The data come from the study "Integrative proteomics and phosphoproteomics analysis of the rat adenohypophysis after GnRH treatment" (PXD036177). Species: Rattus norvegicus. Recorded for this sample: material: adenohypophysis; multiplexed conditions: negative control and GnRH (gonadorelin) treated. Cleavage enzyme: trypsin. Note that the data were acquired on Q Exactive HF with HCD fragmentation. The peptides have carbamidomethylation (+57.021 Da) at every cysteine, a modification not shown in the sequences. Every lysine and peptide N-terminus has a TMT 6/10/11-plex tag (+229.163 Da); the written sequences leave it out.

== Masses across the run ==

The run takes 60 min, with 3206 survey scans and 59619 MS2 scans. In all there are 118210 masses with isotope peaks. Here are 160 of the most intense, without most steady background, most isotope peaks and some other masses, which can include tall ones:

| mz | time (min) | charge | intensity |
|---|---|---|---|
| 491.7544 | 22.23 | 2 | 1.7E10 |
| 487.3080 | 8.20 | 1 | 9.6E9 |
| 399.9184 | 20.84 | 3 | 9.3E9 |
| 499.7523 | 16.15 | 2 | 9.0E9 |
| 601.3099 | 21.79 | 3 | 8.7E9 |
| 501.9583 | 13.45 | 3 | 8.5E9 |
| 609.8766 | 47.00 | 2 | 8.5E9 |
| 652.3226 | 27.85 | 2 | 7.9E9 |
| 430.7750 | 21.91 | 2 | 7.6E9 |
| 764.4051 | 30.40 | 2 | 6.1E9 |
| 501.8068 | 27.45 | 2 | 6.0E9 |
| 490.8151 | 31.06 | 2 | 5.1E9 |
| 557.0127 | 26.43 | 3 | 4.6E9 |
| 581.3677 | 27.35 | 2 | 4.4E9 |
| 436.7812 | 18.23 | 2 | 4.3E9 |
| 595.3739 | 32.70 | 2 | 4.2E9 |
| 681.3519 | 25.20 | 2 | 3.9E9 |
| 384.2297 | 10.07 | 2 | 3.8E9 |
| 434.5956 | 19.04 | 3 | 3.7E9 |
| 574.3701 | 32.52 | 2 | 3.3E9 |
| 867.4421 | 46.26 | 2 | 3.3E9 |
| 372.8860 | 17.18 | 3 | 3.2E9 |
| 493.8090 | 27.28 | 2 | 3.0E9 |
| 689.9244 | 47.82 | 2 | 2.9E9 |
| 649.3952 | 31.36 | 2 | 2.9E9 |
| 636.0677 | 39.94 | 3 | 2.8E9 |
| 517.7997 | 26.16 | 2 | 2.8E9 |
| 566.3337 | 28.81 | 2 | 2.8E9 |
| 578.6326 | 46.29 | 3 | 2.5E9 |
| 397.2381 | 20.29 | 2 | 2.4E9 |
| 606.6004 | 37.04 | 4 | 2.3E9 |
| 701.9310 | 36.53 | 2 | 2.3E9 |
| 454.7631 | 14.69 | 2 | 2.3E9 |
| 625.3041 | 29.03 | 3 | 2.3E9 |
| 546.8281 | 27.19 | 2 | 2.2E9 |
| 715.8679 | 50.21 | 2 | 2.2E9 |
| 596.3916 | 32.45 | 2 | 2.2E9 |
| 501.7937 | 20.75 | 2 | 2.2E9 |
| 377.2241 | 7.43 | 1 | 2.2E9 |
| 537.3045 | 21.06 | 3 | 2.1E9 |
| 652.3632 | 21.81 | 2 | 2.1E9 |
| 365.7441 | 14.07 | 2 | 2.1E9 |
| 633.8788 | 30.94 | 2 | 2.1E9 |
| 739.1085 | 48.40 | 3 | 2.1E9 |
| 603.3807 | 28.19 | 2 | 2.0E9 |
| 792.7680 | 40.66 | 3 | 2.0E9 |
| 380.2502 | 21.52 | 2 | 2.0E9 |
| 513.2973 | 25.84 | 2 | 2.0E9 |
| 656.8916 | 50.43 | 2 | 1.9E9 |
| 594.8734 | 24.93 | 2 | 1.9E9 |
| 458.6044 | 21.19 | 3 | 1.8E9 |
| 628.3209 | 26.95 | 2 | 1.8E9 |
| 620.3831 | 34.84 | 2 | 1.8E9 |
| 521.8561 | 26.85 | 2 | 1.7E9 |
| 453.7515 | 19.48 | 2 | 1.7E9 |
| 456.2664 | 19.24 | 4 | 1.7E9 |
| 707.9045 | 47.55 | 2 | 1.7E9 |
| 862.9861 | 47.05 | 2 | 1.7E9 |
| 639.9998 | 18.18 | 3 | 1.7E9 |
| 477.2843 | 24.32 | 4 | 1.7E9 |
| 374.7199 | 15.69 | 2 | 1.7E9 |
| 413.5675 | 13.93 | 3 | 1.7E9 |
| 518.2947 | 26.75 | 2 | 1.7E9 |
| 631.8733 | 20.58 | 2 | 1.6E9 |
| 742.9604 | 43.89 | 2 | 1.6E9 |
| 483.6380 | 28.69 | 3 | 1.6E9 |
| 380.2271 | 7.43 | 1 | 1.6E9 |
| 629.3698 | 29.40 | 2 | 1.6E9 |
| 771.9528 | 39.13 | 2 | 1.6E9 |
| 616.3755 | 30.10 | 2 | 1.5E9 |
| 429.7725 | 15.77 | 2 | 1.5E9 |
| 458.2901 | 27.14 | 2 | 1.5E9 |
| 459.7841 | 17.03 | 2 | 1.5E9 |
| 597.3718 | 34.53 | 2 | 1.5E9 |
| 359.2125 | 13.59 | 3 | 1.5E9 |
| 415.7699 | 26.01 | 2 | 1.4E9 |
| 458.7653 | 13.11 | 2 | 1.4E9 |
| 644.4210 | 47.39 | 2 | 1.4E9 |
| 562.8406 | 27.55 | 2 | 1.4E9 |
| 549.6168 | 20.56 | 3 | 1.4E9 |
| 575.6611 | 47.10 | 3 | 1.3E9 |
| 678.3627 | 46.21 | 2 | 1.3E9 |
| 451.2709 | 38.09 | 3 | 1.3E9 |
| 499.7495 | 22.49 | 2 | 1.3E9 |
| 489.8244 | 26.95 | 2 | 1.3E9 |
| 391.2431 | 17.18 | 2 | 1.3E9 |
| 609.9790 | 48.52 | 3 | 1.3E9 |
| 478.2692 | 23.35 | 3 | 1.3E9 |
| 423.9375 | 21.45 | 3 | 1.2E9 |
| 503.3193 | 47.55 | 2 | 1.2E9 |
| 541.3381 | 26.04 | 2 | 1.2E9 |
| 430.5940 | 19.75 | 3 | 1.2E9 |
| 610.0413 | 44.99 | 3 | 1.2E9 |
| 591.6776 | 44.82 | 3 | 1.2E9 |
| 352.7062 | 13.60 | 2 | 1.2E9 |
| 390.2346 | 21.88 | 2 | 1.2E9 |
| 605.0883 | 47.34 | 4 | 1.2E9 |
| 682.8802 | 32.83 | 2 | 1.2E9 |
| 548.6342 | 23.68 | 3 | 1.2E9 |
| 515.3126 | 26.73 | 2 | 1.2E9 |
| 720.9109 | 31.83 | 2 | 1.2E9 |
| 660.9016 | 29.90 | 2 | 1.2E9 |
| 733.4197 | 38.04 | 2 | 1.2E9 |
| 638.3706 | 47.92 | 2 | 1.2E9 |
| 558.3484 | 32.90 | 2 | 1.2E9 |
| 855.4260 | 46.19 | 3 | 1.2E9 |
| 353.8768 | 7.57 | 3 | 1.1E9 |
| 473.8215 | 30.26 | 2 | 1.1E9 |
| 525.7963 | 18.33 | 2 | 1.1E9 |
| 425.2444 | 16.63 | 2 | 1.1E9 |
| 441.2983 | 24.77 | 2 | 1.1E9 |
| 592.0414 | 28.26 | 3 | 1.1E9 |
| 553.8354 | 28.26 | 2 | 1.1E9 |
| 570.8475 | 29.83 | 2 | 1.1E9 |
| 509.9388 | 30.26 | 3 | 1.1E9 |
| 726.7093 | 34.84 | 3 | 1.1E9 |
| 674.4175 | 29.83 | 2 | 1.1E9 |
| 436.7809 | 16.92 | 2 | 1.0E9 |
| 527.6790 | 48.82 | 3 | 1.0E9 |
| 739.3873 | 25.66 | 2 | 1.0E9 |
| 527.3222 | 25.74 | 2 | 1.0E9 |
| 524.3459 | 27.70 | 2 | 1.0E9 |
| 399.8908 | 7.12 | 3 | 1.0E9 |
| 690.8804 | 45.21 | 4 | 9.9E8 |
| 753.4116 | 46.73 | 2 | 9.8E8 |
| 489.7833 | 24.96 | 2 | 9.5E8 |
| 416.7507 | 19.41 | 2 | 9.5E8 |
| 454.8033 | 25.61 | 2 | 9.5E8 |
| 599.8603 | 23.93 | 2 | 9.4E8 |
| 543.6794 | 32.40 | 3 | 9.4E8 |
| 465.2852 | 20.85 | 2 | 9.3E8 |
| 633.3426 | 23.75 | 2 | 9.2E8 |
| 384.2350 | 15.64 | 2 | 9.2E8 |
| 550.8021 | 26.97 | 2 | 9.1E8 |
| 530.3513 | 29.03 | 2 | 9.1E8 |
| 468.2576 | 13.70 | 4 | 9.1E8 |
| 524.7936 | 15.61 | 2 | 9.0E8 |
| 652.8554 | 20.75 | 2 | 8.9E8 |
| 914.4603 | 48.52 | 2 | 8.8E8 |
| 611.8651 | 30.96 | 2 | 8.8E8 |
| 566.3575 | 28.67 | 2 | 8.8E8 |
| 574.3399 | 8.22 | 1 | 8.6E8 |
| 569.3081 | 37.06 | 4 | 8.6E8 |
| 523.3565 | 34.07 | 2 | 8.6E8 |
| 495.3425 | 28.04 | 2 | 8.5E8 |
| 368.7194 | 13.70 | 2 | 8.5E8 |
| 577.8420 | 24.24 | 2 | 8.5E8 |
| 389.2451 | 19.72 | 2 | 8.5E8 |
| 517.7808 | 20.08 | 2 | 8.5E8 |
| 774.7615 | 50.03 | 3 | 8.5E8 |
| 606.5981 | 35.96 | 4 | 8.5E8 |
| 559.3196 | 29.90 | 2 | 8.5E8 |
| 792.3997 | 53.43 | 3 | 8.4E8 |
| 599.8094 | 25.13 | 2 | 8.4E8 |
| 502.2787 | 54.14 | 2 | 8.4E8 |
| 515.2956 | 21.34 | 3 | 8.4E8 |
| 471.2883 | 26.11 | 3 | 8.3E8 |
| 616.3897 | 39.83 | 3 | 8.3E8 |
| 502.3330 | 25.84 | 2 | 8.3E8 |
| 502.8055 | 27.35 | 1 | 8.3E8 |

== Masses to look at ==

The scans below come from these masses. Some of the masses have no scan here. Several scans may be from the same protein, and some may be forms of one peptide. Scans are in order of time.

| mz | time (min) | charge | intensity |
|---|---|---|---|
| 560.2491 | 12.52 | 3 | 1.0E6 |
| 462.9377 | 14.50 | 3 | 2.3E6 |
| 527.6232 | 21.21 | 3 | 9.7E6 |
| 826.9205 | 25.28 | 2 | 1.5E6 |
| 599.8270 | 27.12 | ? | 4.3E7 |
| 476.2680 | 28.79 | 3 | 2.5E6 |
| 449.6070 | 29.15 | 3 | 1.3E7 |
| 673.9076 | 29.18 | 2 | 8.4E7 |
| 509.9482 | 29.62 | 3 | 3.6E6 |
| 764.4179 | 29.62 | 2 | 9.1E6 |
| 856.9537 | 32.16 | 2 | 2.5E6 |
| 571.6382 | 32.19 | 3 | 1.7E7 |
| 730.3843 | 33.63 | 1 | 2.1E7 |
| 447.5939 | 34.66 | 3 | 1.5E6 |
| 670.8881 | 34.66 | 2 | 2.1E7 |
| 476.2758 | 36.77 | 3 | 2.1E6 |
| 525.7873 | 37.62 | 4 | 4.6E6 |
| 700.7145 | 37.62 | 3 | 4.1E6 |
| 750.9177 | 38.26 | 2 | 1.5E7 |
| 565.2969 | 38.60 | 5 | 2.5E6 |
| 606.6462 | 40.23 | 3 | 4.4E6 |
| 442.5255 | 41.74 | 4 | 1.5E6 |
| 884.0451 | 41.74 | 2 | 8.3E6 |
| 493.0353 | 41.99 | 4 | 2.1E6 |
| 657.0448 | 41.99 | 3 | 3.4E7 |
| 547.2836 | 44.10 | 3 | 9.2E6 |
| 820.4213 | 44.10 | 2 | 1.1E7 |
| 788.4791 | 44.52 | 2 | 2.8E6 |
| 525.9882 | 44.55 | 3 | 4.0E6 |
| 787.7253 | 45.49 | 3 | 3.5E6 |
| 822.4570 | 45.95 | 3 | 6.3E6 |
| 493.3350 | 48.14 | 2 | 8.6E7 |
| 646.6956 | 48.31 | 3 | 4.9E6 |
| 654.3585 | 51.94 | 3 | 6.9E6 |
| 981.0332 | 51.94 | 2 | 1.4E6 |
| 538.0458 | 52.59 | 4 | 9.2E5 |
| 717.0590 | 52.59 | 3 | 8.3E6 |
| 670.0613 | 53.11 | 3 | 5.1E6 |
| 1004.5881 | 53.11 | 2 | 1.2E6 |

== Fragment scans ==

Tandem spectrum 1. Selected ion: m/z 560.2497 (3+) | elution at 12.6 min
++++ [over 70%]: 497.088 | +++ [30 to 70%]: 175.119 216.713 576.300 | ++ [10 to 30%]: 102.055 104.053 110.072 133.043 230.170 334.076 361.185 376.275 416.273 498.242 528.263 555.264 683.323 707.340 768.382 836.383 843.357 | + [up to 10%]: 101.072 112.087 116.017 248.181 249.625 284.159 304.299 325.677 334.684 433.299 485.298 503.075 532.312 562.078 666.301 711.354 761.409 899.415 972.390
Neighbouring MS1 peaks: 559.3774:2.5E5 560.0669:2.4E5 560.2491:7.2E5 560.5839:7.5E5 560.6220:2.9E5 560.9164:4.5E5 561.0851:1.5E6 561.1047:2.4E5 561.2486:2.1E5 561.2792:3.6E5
Leading candidate: SVCMECQGHGER, probability 99%
Source protein: DnaJ homolog subfamily A member 1 (Dnaja1, P63036)
Matched peaks: 101.072 = imm(Q), 102.055 = imm(E), 104.053 = imm(M), 110.072 = imm(H), 112.087 = imm(R-NH3), 133.043 = imm(C(cam)), 175.119 = y1+, 230.170 = intact tag, 249.625 = y4++, 361.185 = y3+, 416.273 = b2+, 498.242 = y4+, 555.264 = y5+, 576.300 = b3+, 666.301 = y6-NH3+, 683.323 = y6+, 707.340 = b4+, 836.383 = b5+, 843.357 = y7+, 972.390 = y8+

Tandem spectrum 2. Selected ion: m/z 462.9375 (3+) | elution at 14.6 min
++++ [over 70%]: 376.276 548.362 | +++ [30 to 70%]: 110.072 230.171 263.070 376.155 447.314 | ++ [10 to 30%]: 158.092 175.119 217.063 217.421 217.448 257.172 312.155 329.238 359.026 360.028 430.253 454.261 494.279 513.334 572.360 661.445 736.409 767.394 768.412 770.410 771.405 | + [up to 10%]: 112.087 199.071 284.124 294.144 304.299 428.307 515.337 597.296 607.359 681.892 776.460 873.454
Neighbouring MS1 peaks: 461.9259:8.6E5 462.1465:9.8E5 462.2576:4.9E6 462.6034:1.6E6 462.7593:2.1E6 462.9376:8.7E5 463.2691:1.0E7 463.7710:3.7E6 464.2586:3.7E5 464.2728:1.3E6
Leading candidate: TYLEHHK selected as M+1, probability 98%
Source protein: Zinc finger protein 800 (Zfp800, A0A0G2JY61)
Matched peaks: 110.072 = imm(H), 230.171 = intact tag, 257.172 = y2++, 376.276 = y1+, 494.279 = b2+, 513.334 = y2+, 607.359 = b3+, 736.409 = b4+, 873.454 = b5+

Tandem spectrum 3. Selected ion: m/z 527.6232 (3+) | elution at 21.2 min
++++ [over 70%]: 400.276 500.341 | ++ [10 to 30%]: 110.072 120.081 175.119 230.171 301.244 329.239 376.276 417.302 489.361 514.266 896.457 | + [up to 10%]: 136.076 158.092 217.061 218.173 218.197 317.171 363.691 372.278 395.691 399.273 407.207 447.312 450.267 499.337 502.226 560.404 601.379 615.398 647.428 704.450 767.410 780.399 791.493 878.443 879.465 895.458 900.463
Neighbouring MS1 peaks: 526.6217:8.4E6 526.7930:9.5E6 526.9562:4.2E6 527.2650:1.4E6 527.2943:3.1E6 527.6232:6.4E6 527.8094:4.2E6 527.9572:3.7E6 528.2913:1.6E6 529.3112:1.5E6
Leading candidate: M[+15.9949]HFESGSALK, probability 99%
Source protein: Ubiquitin carboxyl-terminal hydrolase isozyme L3 (Uchl3, Q91Y78)
Matched peaks: 110.072 = imm(H), 120.081 = imm(F), 230.171 = intact tag, 376.276 = y1+, 395.691 = b4++, 450.267 = b2-CH4SO+, 489.361 = y2+, 502.226 = b7-H2O++, 514.266 = b2+, 560.404 = y3+, 647.428 = y4+, 704.450 = y5+, 791.493 = y6+

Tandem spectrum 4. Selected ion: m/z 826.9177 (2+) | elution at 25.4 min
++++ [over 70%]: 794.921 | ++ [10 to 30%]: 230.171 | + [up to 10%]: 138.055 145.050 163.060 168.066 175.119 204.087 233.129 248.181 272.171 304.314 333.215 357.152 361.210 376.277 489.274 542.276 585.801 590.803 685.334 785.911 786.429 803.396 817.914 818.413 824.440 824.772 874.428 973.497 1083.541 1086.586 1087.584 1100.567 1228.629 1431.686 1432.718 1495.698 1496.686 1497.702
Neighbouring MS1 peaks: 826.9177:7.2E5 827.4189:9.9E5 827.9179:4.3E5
Leading candidate: MQGQEAVLAM[+15.9949]SSR, probability 90%
Source protein: Splicing factor 3B subunit 3 (Sf3b3, E9PT66)
Matched peaks: 175.119 = y1+, 230.171 = intact tag, 333.215 = a1+, 361.210 = b1+, 489.274 = b2+, 794.921 = prec-CH4SO++, 803.396 = b5+, 817.914 = prec-H2O++, 818.413 = prec-NH3++, 874.428 = b6+, 973.497 = b7+, 1086.586 = b8+, 1087.584 = b8+ isotope, 1100.567 = y11-CH4SO+, 1228.629 = y12-CH4SO+

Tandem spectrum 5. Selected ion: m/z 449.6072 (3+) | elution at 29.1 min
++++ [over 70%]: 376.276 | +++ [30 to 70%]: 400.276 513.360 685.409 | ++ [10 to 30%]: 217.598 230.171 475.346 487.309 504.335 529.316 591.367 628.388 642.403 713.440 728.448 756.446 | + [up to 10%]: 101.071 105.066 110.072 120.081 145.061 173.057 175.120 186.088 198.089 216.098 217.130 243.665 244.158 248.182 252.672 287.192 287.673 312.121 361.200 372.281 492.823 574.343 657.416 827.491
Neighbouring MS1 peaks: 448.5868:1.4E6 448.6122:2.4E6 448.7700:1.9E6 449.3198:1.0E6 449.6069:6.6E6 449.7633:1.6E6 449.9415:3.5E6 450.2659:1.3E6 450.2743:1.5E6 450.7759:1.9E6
Leading candidate: GLLN[+0.9840]GASQK, probability 99%
Source protein: Splicing factor 3B subunit 3 (Sf3b3, E9PT66)
Matched peaks: 101.071 = imm(Q), 145.061 = internal N[+0.9840]G-CO, 173.057 = internal N[+0.9840]G, 198.089 = internal SQ-H2O, 216.098 = internal SQ, 230.171 = intact tag, 244.158 = y2-NH3++, 252.672 = y2++, 287.192 = b1+, 287.673 = y3-NH3++, 372.281 = a2+, 376.276 = y1+, 400.276 = b2+, 487.309 = y2-NH3+, 504.335 = y2+, 513.360 = b3+, 574.343 = y3-NH3+, 591.367 = y3+, 628.388 = b4+, 657.416 = a5+, 685.409 = b5+, 728.448 = a6+, 756.446 = b6+

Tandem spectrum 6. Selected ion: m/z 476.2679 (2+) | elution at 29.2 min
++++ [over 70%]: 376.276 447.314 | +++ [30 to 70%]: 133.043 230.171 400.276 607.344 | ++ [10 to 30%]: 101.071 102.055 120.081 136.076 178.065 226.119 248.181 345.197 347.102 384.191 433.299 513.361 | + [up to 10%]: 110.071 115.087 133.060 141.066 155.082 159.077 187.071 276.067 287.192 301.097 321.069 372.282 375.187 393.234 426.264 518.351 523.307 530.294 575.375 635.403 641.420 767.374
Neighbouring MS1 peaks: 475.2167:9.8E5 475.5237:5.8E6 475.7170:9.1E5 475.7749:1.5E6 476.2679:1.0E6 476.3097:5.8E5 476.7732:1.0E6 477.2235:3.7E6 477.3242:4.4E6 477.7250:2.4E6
Leading candidate: not identified

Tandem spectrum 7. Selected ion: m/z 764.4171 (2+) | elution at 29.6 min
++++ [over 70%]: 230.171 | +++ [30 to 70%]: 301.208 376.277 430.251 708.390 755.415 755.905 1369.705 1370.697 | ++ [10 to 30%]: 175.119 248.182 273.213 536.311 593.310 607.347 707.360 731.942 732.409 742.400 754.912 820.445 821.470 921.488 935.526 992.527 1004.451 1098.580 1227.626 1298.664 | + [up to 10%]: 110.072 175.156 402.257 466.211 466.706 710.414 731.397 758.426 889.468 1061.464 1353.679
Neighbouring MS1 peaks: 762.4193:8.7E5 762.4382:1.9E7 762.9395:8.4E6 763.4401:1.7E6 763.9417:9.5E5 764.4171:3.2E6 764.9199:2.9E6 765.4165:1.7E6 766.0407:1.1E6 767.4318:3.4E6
Leading candidate: AEYNLTACK, probability 99%
Source protein: Zinc finger protein 800 (Zfp800, A0A0G2JY61)
Matched peaks: 230.171 = intact tag, 273.213 = a1+, 301.208 = b1+, 376.277 = y1+, 402.257 = a2+, 430.251 = b2+, 536.311 = y2+, 593.310 = b3+, 607.347 = y3+, 707.360 = b4+, 708.390 = y4+, 755.415 = prec-H2O++, 755.905 = prec-NH3++, 820.445 = b5+, 821.470 = y5+, 921.488 = b6+, 935.526 = y6+, 992.527 = b7+, 1098.580 = y7+, 1227.626 = y8+

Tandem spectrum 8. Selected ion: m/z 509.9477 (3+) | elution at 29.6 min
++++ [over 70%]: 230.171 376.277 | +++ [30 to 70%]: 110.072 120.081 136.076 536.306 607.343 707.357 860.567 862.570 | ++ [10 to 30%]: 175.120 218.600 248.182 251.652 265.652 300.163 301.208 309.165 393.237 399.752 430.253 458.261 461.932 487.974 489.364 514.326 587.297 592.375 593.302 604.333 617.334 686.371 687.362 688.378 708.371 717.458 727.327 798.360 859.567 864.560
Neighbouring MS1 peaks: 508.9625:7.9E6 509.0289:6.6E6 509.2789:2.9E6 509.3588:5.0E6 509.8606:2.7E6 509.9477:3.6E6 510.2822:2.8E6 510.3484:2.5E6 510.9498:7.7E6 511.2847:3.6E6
Same neutral mass as scan 7, in a different charge state and at about the same time. Recurring here: scan 7's b1+, b2+, b4+, y1+, y2+ and y3+.
Leading candidate: AEYNLTACK, probability 99%
Source protein: Zinc finger protein 800 (Zfp800, A0A0G2JY61)
Matched peaks: 136.076 = imm(Y), 230.171 = intact tag, 301.208 = b1+, 376.277 = y1+, 430.253 = b2+, 536.306 = y2+, 607.343 = y3+, 707.357 = b4+

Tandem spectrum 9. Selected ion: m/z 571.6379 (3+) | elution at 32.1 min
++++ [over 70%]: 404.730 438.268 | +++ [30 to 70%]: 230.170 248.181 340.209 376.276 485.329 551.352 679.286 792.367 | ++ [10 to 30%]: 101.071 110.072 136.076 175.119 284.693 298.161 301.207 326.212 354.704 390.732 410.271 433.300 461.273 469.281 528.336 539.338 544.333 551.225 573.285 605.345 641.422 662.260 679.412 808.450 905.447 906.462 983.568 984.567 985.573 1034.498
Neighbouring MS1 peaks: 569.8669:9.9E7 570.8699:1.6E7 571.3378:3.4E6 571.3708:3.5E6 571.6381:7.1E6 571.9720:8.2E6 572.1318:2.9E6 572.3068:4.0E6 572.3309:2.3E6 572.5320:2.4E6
Leading candidate: AHIQELLQCSER, probability 99%
Source protein: FYVE and coiled-coil domain-containing protein 1 (Fyco1, D3Z9D2)
Matched peaks: 101.071 = imm(Q), 110.072 = imm(H), 175.119 = y1+, 230.170 = intact tag, 301.207 = b1+, 340.209 = b4++, 404.730 = b5++, 410.271 = a2+, 438.268 = b2+, 461.273 = b6++, 551.225 = y4+, 551.352 = b3+, 662.260 = y5-NH3+, 679.286 = y5+, 679.412 = b4+, 792.367 = y6+, 808.450 = b5+, 905.447 = y7+, 1034.498 = y8+

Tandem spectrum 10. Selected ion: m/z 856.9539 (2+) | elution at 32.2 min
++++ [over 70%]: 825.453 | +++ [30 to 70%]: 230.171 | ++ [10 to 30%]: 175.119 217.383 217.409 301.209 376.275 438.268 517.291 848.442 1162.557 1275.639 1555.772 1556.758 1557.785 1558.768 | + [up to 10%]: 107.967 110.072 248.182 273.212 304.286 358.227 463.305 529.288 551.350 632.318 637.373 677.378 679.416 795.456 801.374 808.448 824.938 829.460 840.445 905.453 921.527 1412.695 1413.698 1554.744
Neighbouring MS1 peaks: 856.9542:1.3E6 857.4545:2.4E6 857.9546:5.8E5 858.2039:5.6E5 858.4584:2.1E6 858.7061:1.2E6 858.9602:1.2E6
Same neutral mass as scan 9, in a different charge state and at about the same time. Shared peaks include scan 9's b1+, b2+, b3+, b4+, b5+, y1+ and y7+.
Leading candidate: AHIQELLQCSER, probability 99%
Source protein: FYVE and coiled-coil domain-containing protein 1 (Fyco1, D3Z9D2)
Matched peaks: 110.072 = imm(H), 175.119 = y1+, 230.171 = intact tag, 273.212 = a1+, 301.209 = b1+, 438.268 = b2+, 551.350 = b3+, 679.416 = b4+, 808.448 = b5+, 848.442 = prec-NH3++, 905.453 = y7+, 921.527 = b6+, 1162.557 = y9+, 1275.639 = y10+, 1412.695 = y11+, 1413.698 = y11+ isotope

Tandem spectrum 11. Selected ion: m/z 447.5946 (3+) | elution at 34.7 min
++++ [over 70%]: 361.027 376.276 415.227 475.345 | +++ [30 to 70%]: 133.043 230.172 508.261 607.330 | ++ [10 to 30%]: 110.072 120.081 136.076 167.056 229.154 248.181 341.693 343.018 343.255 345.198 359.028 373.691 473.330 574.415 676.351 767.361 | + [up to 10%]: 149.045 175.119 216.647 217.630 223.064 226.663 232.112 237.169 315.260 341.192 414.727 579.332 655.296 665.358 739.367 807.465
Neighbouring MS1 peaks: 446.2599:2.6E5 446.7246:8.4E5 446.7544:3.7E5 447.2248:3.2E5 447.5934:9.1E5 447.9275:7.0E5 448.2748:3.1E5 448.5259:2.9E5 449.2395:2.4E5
Leading candidate: DYVCVVK, probability 99%
Source protein: Basal cell adhesion molecule (Bcam, Q9ESS6)
Matched peaks: 133.043 = imm(C(cam)), 136.076 = imm(Y), 230.172 = intact tag, 345.198 = b1+, 376.276 = y1+, 475.345 = y2+, 508.261 = b2+, 574.415 = y3+, 579.332 = a3+, 607.330 = b3+, 739.367 = a4+, 767.361 = b4+

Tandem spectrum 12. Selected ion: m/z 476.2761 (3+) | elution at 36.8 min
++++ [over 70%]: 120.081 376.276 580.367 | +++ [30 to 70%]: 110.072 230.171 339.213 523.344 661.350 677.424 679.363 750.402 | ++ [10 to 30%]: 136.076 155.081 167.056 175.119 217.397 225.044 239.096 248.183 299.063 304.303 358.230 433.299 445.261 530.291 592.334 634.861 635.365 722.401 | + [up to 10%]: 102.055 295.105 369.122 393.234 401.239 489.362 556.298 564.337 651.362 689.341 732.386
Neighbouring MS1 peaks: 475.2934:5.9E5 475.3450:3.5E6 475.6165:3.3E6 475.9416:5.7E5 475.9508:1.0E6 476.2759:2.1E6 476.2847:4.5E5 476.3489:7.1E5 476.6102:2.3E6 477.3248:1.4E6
Leading candidate: QSFSAPGFK, probability 99%
Source protein: Autophagy-related protein 16-1 (Atg16l1, A0A0G2K9U6)
Matched peaks: 120.081 = imm(F), 155.081 = internal PG, 230.171 = intact tag, 339.213 = y4++, 358.230 = b1+, 376.276 = y1+, 445.261 = b2+, 523.344 = y2+, 564.337 = a3+, 580.367 = y3+, 592.334 = b3+, 661.350 = b4-H2O+, 677.424 = y4+, 679.363 = b4+, 722.401 = a5+, 732.386 = b5-H2O+, 750.402 = b5+

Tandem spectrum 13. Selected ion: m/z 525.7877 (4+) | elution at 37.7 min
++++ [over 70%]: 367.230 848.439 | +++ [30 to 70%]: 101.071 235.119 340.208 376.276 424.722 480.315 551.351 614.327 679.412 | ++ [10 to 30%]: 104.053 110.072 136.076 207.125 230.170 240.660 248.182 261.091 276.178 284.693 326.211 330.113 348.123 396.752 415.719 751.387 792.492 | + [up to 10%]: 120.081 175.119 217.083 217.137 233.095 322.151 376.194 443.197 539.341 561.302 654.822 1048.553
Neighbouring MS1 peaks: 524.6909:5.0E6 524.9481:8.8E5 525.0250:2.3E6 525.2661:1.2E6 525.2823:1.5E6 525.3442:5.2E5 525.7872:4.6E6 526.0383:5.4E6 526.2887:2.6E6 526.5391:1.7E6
Leading candidate: HLAQIMESIPHSPGPTR, probability 99%
Source protein: Glutaminyl-peptide cyclotransferase-like protein (Qpctl, F7FB82)
Matched peaks: 101.071 = imm(Q), 104.053 = imm(M), 110.072 = imm(H), 175.119 = y1+, 207.125 = internal PH-CO, 217.083 = internal ES, 230.170 = intact tag, 233.095 = internal ME-CO, 235.119 = internal PH, 240.660 = b2++, 261.091 = internal ME, 276.178 = b3++, 322.151 = internal PHS, 330.113 = internal MES-H2O, 340.208 = b4++, 348.123 = internal MES, 367.230 = b1+, 376.194 = y7++, 396.752 = b5++, 415.719 = y8-H2O++, 424.722 = y8++, 480.315 = b2+, 551.351 = b3+, 561.302 = b8-H2O++, 614.327 = y6+, 654.822 = y12++, 679.412 = b4+, 751.387 = y7+, 792.492 = b5+, 848.439 = y8+, 1048.553 = y10+

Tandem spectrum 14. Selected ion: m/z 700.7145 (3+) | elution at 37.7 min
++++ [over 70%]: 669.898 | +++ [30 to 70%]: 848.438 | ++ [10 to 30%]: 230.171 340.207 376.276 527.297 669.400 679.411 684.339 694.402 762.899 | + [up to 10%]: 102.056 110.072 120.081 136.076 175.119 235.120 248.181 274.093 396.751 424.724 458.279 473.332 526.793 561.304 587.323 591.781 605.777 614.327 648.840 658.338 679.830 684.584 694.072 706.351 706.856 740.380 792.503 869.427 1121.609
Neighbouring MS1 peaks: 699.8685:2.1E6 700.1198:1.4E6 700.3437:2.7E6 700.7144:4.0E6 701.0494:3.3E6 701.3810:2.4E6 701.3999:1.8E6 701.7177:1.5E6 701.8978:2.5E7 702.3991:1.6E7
The same neutral mass as scan 13, in a different charge state and at about the same time. The peaks in common include that scan's b4+, b4++, b5+, b5++, y1+, y6+, y8+ and y8++.
Leading candidate: HLAQIMESIPHSPGPTR, probability 90%
Source protein: Glutaminyl-peptide cyclotransferase-like protein (Qpctl, F7FB82)
Matched peaks: 102.056 = imm(E), 110.072 = imm(H), 175.119 = y1+, 230.171 = intact tag, 340.207 = b4++, 396.751 = b5++, 424.724 = y8++, 526.793 = b7++, 527.297 = y5+, 561.304 = b8-H2O++, 614.327 = y6+, 679.411 = b4+, 792.503 = b5+, 848.438 = y8+, 1121.609 = b8-H2O+

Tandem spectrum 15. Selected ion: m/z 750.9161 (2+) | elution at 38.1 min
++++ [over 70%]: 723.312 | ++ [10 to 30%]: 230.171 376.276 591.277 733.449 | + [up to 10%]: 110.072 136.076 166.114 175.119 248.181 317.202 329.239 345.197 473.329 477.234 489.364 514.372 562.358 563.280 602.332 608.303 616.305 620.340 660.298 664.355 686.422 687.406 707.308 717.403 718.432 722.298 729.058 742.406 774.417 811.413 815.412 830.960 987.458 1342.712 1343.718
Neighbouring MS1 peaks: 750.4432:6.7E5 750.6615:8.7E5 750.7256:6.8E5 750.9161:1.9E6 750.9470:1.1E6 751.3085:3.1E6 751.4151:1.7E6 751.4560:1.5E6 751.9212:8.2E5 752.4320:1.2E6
Leading candidate: DQQVDGDLLLR, probability 90%
Source protein: NAD(+) hydrolase SARM1 (Sarm1, D3ZUM2)
Matched peaks: 175.119 = y1+, 230.171 = intact tag, 317.202 = a1+, 345.197 = b1+, 514.372 = y4+, 686.422 = y6+, 742.406 = prec-NH3++, 815.412 = b5+, 987.458 = b7+

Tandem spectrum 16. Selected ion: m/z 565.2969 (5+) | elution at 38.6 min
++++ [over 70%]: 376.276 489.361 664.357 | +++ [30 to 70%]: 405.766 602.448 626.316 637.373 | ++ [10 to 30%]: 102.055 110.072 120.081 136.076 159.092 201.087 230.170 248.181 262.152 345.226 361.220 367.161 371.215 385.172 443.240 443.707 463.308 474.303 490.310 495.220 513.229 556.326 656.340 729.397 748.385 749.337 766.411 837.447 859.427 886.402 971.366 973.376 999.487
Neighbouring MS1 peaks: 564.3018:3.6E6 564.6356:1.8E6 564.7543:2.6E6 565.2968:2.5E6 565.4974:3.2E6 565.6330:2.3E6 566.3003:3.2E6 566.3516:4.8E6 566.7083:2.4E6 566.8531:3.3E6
Leading candidate: no confident match

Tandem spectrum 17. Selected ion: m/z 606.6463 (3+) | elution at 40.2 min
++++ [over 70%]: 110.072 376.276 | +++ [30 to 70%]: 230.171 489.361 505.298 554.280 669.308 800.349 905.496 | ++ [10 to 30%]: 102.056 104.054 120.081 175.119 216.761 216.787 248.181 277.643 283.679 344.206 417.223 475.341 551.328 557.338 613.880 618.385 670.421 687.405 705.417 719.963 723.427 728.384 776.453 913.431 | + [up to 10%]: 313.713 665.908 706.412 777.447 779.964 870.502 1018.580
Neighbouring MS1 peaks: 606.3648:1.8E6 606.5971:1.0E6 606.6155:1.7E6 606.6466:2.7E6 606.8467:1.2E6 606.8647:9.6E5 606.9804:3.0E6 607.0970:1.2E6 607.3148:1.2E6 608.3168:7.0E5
Leading candidate: FQLSAEIMDHQNR, probability 99%
Source protein: FYVE and coiled-coil domain-containing protein 1 (Fyco1, D3Z9D2)
Matched peaks: 102.056 = imm(E), 104.054 = imm(M), 110.072 = imm(H), 120.081 = imm(F), 175.119 = y1+, 230.171 = intact tag, 277.643 = y4++, 417.223 = y3+, 505.298 = b2+, 554.280 = y4+, 618.385 = b3+, 669.308 = y5+, 687.405 = b4-H2O+, 705.417 = b4+, 776.453 = b5+, 800.349 = y6+, 905.496 = b6+, 913.431 = y7+, 1018.580 = b7+

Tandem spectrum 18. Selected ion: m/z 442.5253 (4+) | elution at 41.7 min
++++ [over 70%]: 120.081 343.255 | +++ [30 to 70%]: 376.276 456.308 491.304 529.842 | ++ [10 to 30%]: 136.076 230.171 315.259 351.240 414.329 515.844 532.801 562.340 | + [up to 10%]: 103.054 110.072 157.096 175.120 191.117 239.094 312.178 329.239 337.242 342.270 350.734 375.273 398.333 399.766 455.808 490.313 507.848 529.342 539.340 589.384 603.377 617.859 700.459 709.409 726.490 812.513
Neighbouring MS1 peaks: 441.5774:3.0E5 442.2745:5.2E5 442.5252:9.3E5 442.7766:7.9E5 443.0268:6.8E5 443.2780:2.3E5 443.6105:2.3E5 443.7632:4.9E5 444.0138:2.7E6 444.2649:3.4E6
Leading candidate: NKPLFFADK, probability 99%
Source protein: Annexin A6 (Anxa6, P48037)
Matched peaks: 120.081 = imm(F), 230.171 = intact tag, 351.240 = b2++, 376.276 = y1+, 399.766 = b3++, 456.308 = b4++, 491.304 = y2+, 529.842 = b5++, 562.340 = y3+, 603.377 = b6++, 709.409 = y4+

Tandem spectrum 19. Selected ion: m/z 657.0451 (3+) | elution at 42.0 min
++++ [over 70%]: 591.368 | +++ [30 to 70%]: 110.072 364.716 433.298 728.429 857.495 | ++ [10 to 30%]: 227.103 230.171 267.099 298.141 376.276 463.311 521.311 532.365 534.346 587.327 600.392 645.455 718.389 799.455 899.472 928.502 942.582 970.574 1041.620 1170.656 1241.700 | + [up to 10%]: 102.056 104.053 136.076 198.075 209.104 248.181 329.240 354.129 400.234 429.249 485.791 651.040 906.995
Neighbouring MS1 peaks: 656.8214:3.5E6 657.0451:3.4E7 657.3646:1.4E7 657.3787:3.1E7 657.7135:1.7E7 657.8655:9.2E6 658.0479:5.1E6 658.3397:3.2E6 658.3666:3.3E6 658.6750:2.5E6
Leading candidate: VGTLEQLAEAHGASK, probability 99%
Source protein: FYVE and coiled-coil domain-containing protein 1 (Fyco1, D3Z9D2)
Matched peaks: 102.056 = imm(E), 110.072 = imm(H), 209.104 = internal AH, 230.171 = intact tag, 329.240 = b1+, 364.716 = y5++, 376.276 = y1+, 400.234 = y6++, 463.311 = y2+, 534.346 = y3+, 591.368 = y4+, 600.392 = b4+, 651.040 = prec-H2O+++, 718.389 = b12++, 728.429 = y5+, 799.455 = y6+, 857.495 = b6+, 928.502 = y7+, 942.582 = a7+, 970.574 = b7+, 1041.620 = b8+, 1170.656 = b9+, 1241.700 = b10+

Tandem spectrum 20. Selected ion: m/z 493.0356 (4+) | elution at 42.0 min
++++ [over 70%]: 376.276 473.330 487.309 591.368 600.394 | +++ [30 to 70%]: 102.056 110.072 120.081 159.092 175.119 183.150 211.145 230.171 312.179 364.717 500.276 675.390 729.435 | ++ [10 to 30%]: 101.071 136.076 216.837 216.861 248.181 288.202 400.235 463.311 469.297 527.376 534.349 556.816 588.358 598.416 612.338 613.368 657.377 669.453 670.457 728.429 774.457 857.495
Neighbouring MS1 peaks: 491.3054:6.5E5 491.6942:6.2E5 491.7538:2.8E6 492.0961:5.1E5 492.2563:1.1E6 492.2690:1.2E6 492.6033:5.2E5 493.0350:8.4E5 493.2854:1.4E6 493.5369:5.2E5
Same neutral mass as scan 19, in a different charge state and at about the same time. Shared peaks include scan 19's b6+, y1+, y2+, y3+, y4+, y5+, y5++ and y6++.
Leading candidate: VGTLEQLAEAHGASK, probability 99%
Source protein: FYVE and coiled-coil domain-containing protein 1 (Fyco1, D3Z9D2)
Matched peaks: 101.071 = imm(Q), 102.056 = imm(E), 110.072 = imm(H), 230.171 = intact tag, 364.717 = y5++, 376.276 = y1+, 400.235 = y6++, 463.311 = y2+, 469.297 = b3-H2O+, 487.309 = b3+, 500.276 = y8++, 534.349 = y3+, 556.816 = y9++, 591.368 = y4+, 600.394 = b4+, 612.338 = y10-NH3++, 728.429 = y5+, 729.435 = b5+, 857.495 = b6+

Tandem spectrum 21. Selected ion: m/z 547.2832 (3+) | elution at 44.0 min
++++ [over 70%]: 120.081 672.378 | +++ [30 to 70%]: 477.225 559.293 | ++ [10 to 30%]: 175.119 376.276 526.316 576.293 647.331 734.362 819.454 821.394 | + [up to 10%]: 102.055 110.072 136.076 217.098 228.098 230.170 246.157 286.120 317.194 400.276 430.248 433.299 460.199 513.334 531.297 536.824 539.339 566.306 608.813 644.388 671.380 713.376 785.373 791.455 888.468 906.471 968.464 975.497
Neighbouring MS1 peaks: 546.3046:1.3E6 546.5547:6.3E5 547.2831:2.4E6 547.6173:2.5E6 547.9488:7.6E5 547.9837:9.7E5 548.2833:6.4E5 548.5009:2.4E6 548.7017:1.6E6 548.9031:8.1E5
Leading candidate: AEELFSSAVCAAR, probability 99%
Source protein: Chronophin (Pdxp, Q8VD52)
Matched peaks: 102.055 = imm(E), 120.081 = imm(F), 175.119 = y1+, 230.170 = intact tag, 246.157 = y2+, 317.194 = y3+, 430.248 = b2+, 460.199 = y4-NH3+, 477.225 = y4+, 531.297 = a3+, 559.293 = b3+, 576.293 = y5+, 647.331 = y6+, 672.378 = b4+, 734.362 = y7+, 791.455 = a5+, 819.454 = b5+, 821.394 = y8+, 888.468 = b6-H2O+, 906.471 = b6+, 968.464 = y9+, 975.497 = b7-H2O+

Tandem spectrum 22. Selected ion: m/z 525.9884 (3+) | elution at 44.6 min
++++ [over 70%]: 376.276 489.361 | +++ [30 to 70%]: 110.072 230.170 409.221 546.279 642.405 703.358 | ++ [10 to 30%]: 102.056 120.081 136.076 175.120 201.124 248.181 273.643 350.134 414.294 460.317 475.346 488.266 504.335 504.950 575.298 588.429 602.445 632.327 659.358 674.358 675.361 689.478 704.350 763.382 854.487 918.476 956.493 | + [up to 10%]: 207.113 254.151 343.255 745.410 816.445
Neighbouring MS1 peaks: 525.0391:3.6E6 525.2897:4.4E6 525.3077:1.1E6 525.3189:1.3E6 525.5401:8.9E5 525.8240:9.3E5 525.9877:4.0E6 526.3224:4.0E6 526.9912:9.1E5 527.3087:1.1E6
Leading candidate: NSGSQLASLLK, probability 99%
Source protein: NAD(+) hydrolase SARM1 (Sarm1, D3ZUM2)
Matched peaks: 230.170 = intact tag, 376.276 = y1+, 488.266 = b3+, 489.361 = y2+, 575.298 = b4+, 602.445 = y3+, 675.361 = a5+, 689.478 = y4+, 703.358 = b5+, 816.445 = b6+, 956.493 = b8-H2O+

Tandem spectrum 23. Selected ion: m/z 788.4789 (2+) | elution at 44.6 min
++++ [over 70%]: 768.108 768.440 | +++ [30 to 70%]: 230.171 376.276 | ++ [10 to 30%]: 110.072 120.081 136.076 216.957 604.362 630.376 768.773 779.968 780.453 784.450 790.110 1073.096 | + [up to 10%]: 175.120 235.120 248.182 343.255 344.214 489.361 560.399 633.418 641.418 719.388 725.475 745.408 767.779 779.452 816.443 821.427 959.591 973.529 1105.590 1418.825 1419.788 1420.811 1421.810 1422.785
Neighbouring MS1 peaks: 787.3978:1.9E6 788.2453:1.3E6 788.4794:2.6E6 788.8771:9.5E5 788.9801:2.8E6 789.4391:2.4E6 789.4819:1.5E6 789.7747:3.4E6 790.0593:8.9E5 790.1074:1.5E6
The same neutral mass as scan 22, in a different charge state and at about the same time. Recurring here: scan 22's b6+, y1+ and y2+.
Leading candidate: NSGSQLASLLK, probability 90%
Source protein: NAD(+) hydrolase SARM1 (Sarm1, D3ZUM2)
Matched peaks: 230.171 = intact tag, 344.214 = b1+, 376.276 = y1+, 489.361 = y2+, 779.968 = prec-NH3++, 816.443 = b6+

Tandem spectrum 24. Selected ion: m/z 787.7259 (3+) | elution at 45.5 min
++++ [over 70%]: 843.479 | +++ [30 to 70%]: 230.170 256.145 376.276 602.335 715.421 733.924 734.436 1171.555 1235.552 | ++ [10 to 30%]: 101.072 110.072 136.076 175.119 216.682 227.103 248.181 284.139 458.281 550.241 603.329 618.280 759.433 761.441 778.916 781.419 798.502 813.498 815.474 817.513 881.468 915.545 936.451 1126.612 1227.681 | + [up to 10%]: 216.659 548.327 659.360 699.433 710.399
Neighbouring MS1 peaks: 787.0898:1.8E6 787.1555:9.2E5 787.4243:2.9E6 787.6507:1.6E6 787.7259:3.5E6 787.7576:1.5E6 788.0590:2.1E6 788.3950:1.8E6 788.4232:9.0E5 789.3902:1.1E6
Leading candidate: GLSDLQPWPEQM[+15.9949]AIACGSR, probability 90%
Source protein: Dolichyl-phosphate beta-glucosyltransferase (Alg5, A6JVD5)
Matched peaks: 101.072 = imm(Q), 175.119 = y1+, 230.170 = intact tag, 550.241 = y5+, 602.335 = b4+, 618.280 = y11++, 715.421 = b5+, 843.479 = b6+, 1126.612 = b8+, 1171.555 = y11-CH4SO+, 1235.552 = y11+

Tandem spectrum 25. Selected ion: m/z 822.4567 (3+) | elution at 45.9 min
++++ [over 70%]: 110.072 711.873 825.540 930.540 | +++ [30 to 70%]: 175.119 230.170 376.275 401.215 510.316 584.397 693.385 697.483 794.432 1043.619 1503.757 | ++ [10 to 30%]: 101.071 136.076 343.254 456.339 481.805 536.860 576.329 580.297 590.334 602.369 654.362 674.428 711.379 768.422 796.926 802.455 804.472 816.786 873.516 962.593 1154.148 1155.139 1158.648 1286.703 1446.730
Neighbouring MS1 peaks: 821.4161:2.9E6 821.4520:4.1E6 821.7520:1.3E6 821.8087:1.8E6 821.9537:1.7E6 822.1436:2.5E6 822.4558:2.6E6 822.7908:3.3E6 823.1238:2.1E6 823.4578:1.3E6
Leading candidate: LIAGIQHGCQDIGAQSLSVLR, probability 99%
Source protein: Inosine-5'-monophosphate dehydrogenase 1 (Impdh1, D3ZLZ7)
Matched peaks: 101.071 = imm(Q), 110.072 = imm(H), 175.119 = y1+, 230.170 = intact tag, 343.254 = b1+, 456.339 = b2+, 481.805 = b7++, 510.316 = b8++, 584.397 = b4+, 590.334 = b9++, 654.362 = b10++, 674.428 = y6+, 697.483 = b5+, 711.873 = b11++, 768.422 = b12++, 796.926 = b13++, 816.786 = prec-NH3+++, 825.540 = b6+, 873.516 = y8+, 930.540 = y9+, 962.593 = b7+, 1043.619 = y10+, 1158.648 = y11+, 1286.703 = y12+, 1446.730 = y13+, 1503.757 = y14+

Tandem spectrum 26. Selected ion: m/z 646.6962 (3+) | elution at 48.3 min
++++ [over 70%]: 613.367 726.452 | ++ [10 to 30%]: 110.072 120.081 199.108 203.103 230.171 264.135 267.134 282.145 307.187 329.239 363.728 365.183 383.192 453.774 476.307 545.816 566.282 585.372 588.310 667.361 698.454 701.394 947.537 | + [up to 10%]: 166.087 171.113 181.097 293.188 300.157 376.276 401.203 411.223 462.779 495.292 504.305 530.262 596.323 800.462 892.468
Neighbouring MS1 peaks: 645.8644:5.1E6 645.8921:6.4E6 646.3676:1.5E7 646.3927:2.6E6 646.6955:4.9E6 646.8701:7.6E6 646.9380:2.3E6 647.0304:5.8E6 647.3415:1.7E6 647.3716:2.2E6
Leading candidate: GPPDAPGAVFVLGGEGLR, probability 90%
Source protein: Chronophin (Pdxp, Q8VD52)
Matched peaks: 120.081 = imm(F), 230.171 = intact tag, 588.310 = y6+, 596.323 = b4+, 667.361 = b5+, 701.394 = y7+, 800.462 = y8+, 892.468 = b8+, 947.537 = y9+

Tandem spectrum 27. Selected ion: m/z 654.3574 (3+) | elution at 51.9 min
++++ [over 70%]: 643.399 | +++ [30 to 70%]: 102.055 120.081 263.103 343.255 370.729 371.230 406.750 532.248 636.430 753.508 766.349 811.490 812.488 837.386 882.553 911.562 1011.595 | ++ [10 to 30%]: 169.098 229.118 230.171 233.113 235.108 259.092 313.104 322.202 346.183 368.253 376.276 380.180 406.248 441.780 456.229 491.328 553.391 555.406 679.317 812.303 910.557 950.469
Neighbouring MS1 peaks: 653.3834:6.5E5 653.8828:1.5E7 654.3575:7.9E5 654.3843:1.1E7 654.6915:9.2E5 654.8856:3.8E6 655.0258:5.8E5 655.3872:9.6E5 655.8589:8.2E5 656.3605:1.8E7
Leading candidate: LPLTVEEIASFGEGNR, probability 99%
Source protein: FYVE and coiled-coil domain-containing protein 1 (Fyco1, D3Z9D2)
Matched peaks: 102.055 = imm(E), 120.081 = imm(F), 229.118 = internal VE, 230.171 = intact tag, 235.108 = internal SF, 259.092 = internal EE, 343.255 = b1+, 346.183 = y3+, 532.248 = y5+, 553.391 = b3+, 636.430 = b4-H2O+, 679.317 = y6+, 753.508 = b5+, 766.349 = y7+, 837.386 = y8+, 882.553 = b6+, 950.469 = y9+, 1011.595 = b7+

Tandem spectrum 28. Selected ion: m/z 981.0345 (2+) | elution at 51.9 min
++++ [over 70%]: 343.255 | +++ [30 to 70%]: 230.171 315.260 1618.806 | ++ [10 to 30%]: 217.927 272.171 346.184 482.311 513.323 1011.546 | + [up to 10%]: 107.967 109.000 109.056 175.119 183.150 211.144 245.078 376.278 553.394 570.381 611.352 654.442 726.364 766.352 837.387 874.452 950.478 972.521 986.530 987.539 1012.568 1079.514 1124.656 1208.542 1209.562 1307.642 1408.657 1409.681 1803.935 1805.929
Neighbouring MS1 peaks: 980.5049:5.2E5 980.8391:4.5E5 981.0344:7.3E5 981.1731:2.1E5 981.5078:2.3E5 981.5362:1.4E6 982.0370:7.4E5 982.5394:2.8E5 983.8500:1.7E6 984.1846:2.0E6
The same neutral mass as scan 27, at another charge and at about the same time. Shared peaks include that scan's b1+, b3+, y3+, y7+, y8+ and y9+.
Leading candidate: LPLTVEEIASFGEGNR, probability 99%
Source protein: FYVE and coiled-coil domain-containing protein 1 (Fyco1, D3Z9D2)
Matched peaks: 175.119 = y1+, 183.150 = internal PL-CO, 211.144 = internal PL, 230.171 = intact tag, 315.260 = a1+, 343.255 = b1+, 346.184 = y3+, 553.394 = b3+, 654.442 = b4+, 766.352 = y7+, 837.387 = y8+, 950.478 = y9+, 972.521 = prec-NH3++, 1079.514 = y10+, 1208.542 = y11+, 1307.642 = y12+, 1408.657 = y13+, 1618.806 = y15+
Likely co-fragmented peptide: SPVPLDDGIDEAEASNLLFDEPIPR/3 at m/z 980.17, with 272.171 = y2+, 482.311 = y4+, 513.323 = b3+, 611.352 = y5+, 986.530 = y8+

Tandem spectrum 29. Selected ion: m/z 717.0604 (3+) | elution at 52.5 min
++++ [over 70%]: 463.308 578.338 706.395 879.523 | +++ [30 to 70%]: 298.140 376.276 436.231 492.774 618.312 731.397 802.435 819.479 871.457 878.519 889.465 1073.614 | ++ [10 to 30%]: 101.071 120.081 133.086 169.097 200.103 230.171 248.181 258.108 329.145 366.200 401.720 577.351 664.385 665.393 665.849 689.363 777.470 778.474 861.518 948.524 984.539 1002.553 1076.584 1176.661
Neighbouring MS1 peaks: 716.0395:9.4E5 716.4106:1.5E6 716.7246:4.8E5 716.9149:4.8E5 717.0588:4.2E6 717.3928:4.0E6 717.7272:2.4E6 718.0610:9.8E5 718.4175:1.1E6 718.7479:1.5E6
Leading candidate: MEGALASLAQELQDSK, probability 99%
Source protein: FYVE and coiled-coil domain-containing protein 1 (Fyco1, D3Z9D2)
Matched peaks: 101.071 = imm(Q), 200.103 = internal AQ, 230.171 = intact tag, 258.108 = internal QE, 329.145 = internal AQE, 376.276 = y1+, 463.308 = y2+, 578.338 = y3+, 618.312 = b4+, 689.363 = y4-NH3+, 706.395 = y4+, 731.397 = b5+, 802.435 = b6+, 819.479 = y5+, 871.457 = b7-H2O+, 889.465 = b7+, 948.524 = y6+, 984.539 = b8-H2O+, 1002.553 = b8+, 1076.584 = y7+

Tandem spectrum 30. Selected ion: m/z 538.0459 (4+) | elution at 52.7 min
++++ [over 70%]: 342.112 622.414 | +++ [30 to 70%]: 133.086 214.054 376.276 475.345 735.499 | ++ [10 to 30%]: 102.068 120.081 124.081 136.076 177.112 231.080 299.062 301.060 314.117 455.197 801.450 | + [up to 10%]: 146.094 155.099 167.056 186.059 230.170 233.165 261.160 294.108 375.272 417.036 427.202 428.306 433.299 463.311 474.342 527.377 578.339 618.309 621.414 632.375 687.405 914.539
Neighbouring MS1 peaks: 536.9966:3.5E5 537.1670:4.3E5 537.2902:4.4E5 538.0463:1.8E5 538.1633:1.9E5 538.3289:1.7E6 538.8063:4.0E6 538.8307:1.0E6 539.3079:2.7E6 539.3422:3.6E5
Same neutral mass as scan 29, at another charge and at about the same time. Shared peaks include that scan's b4+, y1+, y2+ and y3+.
Leading candidate: MEGALASLAQELQDSK, probability 90%
Source protein: FYVE and coiled-coil domain-containing protein 1 (Fyco1, D3Z9D2)
Matched peaks: 230.170 = intact tag, 376.276 = y1+, 463.311 = y2+, 578.339 = y3+, 618.309 = b4+

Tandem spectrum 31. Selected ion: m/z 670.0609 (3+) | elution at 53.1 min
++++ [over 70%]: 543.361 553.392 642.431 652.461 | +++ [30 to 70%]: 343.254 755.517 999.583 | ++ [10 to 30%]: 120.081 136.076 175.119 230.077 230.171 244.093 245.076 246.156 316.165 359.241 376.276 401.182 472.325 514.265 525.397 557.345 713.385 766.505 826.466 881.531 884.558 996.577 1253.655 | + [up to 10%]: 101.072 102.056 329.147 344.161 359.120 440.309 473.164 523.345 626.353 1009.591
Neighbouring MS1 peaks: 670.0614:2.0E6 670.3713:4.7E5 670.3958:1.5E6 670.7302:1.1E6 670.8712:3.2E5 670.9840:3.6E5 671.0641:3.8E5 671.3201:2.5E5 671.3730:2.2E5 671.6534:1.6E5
Leading candidate: LPIVNDQDELVAIIAR, probability 99%
Source protein: Inosine-5'-monophosphate dehydrogenase 1 (Impdh1, D3ZLZ7)
Matched peaks: 101.072 = imm(Q), 102.056 = imm(E), 175.119 = y1+, 230.077 = internal ND, 230.171 = intact tag, 244.093 = internal DQ, 245.076 = internal DE, 246.156 = y2+, 329.147 = internal VND, 343.254 = b1+, 359.120 = internal DQD, 359.241 = y3+, 440.309 = b2+, 472.325 = y4+, 473.164 = internal NDQD, 525.397 = a3+, 543.361 = y5+, 553.392 = b3+, 642.431 = y6+, 652.461 = b4+, 755.517 = y7+, 766.505 = b5+, 881.531 = b6+, 884.558 = y8+, 999.583 = y9+, 1009.591 = b7+, 1253.655 = b9+

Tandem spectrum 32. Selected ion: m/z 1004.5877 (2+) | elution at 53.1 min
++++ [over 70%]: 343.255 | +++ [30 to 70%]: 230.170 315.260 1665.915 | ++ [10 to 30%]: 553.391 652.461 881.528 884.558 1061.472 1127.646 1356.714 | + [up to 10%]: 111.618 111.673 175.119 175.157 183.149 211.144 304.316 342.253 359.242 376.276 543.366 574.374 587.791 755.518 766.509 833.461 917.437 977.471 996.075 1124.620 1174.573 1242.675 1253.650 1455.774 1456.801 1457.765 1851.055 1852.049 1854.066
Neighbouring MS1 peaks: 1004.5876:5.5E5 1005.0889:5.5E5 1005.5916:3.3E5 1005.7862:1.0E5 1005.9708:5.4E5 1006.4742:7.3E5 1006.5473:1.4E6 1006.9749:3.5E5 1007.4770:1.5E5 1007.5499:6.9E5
Same neutral mass as scan 31, at another charge and at about the same time. The peaks in common include that scan's b5+, b6+, b9+, y1+, y3+, y5+, y7+ and y8+.
Leading candidate: LPIVNDQDELVAIIAR, probability 99%
Source protein: Inosine-5'-monophosphate dehydrogenase 1 (Impdh1, D3ZLZ7)
Matched peaks: 175.119 = y1+, 183.149 = internal PI-CO, 211.144 = internal PI, 230.170 = intact tag, 315.260 = a1+, 343.255 = b1+, 359.242 = y3+, 543.366 = y5+, 553.391 = b3+, 652.461 = b4+, 755.518 = y7+, 766.509 = b5+, 833.461 = y15++, 881.528 = b6+, 884.558 = y8+, 996.075 = prec-NH3++, 1124.620 = b8+, 1127.646 = y10+, 1242.675 = y11+, 1253.650 = b9+, 1356.714 = y12+, 1455.774 = y13+, 1665.915 = y15+

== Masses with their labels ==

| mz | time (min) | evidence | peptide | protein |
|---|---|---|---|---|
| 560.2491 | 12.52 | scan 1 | SVCMECQGHGER | Dnaja1 |
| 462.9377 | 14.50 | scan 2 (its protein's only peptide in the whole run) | TYLEHHK selected as M+1 | Zfp800 (rests on one peptide) |
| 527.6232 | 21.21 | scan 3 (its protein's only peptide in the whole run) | M[+15.9949]HFESGSALK | Uchl3 (rests on one peptide) |
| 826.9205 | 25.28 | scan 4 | MQGQEAVLAM[+15.9949]SSR | Sf3b3 |
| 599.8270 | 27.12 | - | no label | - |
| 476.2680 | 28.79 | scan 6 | no label | - |
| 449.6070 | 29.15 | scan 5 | GLLN[+0.9840]GASQK | Sf3b3 |
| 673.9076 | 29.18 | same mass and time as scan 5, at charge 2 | GLLN[+0.9840]GASQK | Sf3b3 |
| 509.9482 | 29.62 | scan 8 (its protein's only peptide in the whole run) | AEYNLTACK | Zfp800 (rests on one peptide) |
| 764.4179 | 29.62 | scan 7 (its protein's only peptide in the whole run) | AEYNLTACK | Zfp800 (rests on one peptide) |
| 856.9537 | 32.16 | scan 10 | AHIQELLQCSER | Fyco1 |
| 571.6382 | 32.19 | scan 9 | AHIQELLQCSER | Fyco1 |
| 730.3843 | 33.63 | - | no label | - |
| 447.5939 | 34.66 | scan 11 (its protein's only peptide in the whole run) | DYVCVVK | Bcam (rests on one peptide) |
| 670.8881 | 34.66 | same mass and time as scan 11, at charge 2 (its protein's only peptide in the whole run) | DYVCVVK | Bcam (rests on one peptide) |
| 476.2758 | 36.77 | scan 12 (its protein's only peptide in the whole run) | QSFSAPGFK | Atg16l1 (rests on one peptide) |
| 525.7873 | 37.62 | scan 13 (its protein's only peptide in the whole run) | HLAQIMESIPHSPGPTR | Qpctl (rests on one peptide) |
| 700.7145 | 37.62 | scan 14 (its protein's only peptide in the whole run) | HLAQIMESIPHSPGPTR | Qpctl (rests on one peptide) |
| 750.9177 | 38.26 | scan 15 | DQQVDGDLLLR | Sarm1 |
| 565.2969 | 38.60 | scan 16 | no label | - |
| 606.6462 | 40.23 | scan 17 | FQLSAEIMDHQNR | Fyco1 |
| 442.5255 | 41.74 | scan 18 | NKPLFFADK | Anxa6 |
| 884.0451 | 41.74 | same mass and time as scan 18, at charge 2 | NKPLFFADK | Anxa6 |
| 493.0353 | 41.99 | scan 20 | VGTLEQLAEAHGASK | Fyco1 |
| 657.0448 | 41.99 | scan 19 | VGTLEQLAEAHGASK | Fyco1 |
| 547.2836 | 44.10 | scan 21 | AEELFSSAVCAAR | Pdxp |
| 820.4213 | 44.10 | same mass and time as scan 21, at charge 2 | AEELFSSAVCAAR | Pdxp |
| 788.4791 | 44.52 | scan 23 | NSGSQLASLLK | Sarm1 |
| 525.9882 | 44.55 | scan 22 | NSGSQLASLLK | Sarm1 |
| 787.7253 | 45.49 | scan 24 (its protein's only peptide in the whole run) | GLSDLQPWPEQM[+15.9949]AIACGSR | Alg5 (rests on one peptide) |
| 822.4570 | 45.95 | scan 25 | LIAGIQHGCQDIGAQSLSVLR | Impdh1 |
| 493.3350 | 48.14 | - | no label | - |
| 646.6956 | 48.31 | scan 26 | GPPDAPGAVFVLGGEGLR | Pdxp |
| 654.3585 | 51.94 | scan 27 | LPLTVEEIASFGEGNR | Fyco1 |
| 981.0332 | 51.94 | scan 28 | LPLTVEEIASFGEGNR | Fyco1 |
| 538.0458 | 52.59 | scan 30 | MEGALASLAQELQDSK | Fyco1 |
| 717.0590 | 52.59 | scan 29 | MEGALASLAQELQDSK | Fyco1 |
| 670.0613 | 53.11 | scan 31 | LPIVNDQDELVAIIAR | Impdh1 |
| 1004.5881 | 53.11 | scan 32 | LPIVNDQDELVAIIAR | Impdh1 |

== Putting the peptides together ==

- Scans 2, 7 and 8: 2 peptides of Zinc finger protein 800 (Zfp800, A0A0G2JY61). These scans cover residues 352-360 and 631-637 of its 717 residues.
- Scans 4 and 5: 2 peptides of Splicing factor 3B subunit 3 (Sf3b3, E9PT66). These scans cover residues 706-718 and 1080-1088 of its 1217 residues.
- Scans 9, 10, 17, 19, 20, 27, 28, 29 and 30: 5 peptides of FYVE and coiled-coil domain-containing protein 1 (Fyco1, D3Z9D2). These scans cover residues 540-554, 813-824, 895-910, 978-990 and 1323-1338 of its 1451 residues.
- Scans 15, 22 and 23: 2 peptides of NAD(+) hydrolase SARM1 (Sarm1, D3ZUM2). These scans cover residues 435-445 and 571-581 of its 724 residues.
- Scans 21 and 26: 2 peptides of Chronophin (Pdxp, Q8VD52). These scans cover residues 82-94 and 102-119 of its 309 residues.
- Scans 25, 31 and 32: 2 peptides of Inosine-5'-monophosphate dehydrogenase 1 (Impdh1, D3ZLZ7). These scans cover residues 209-224 and 460-480 of its 514 residues.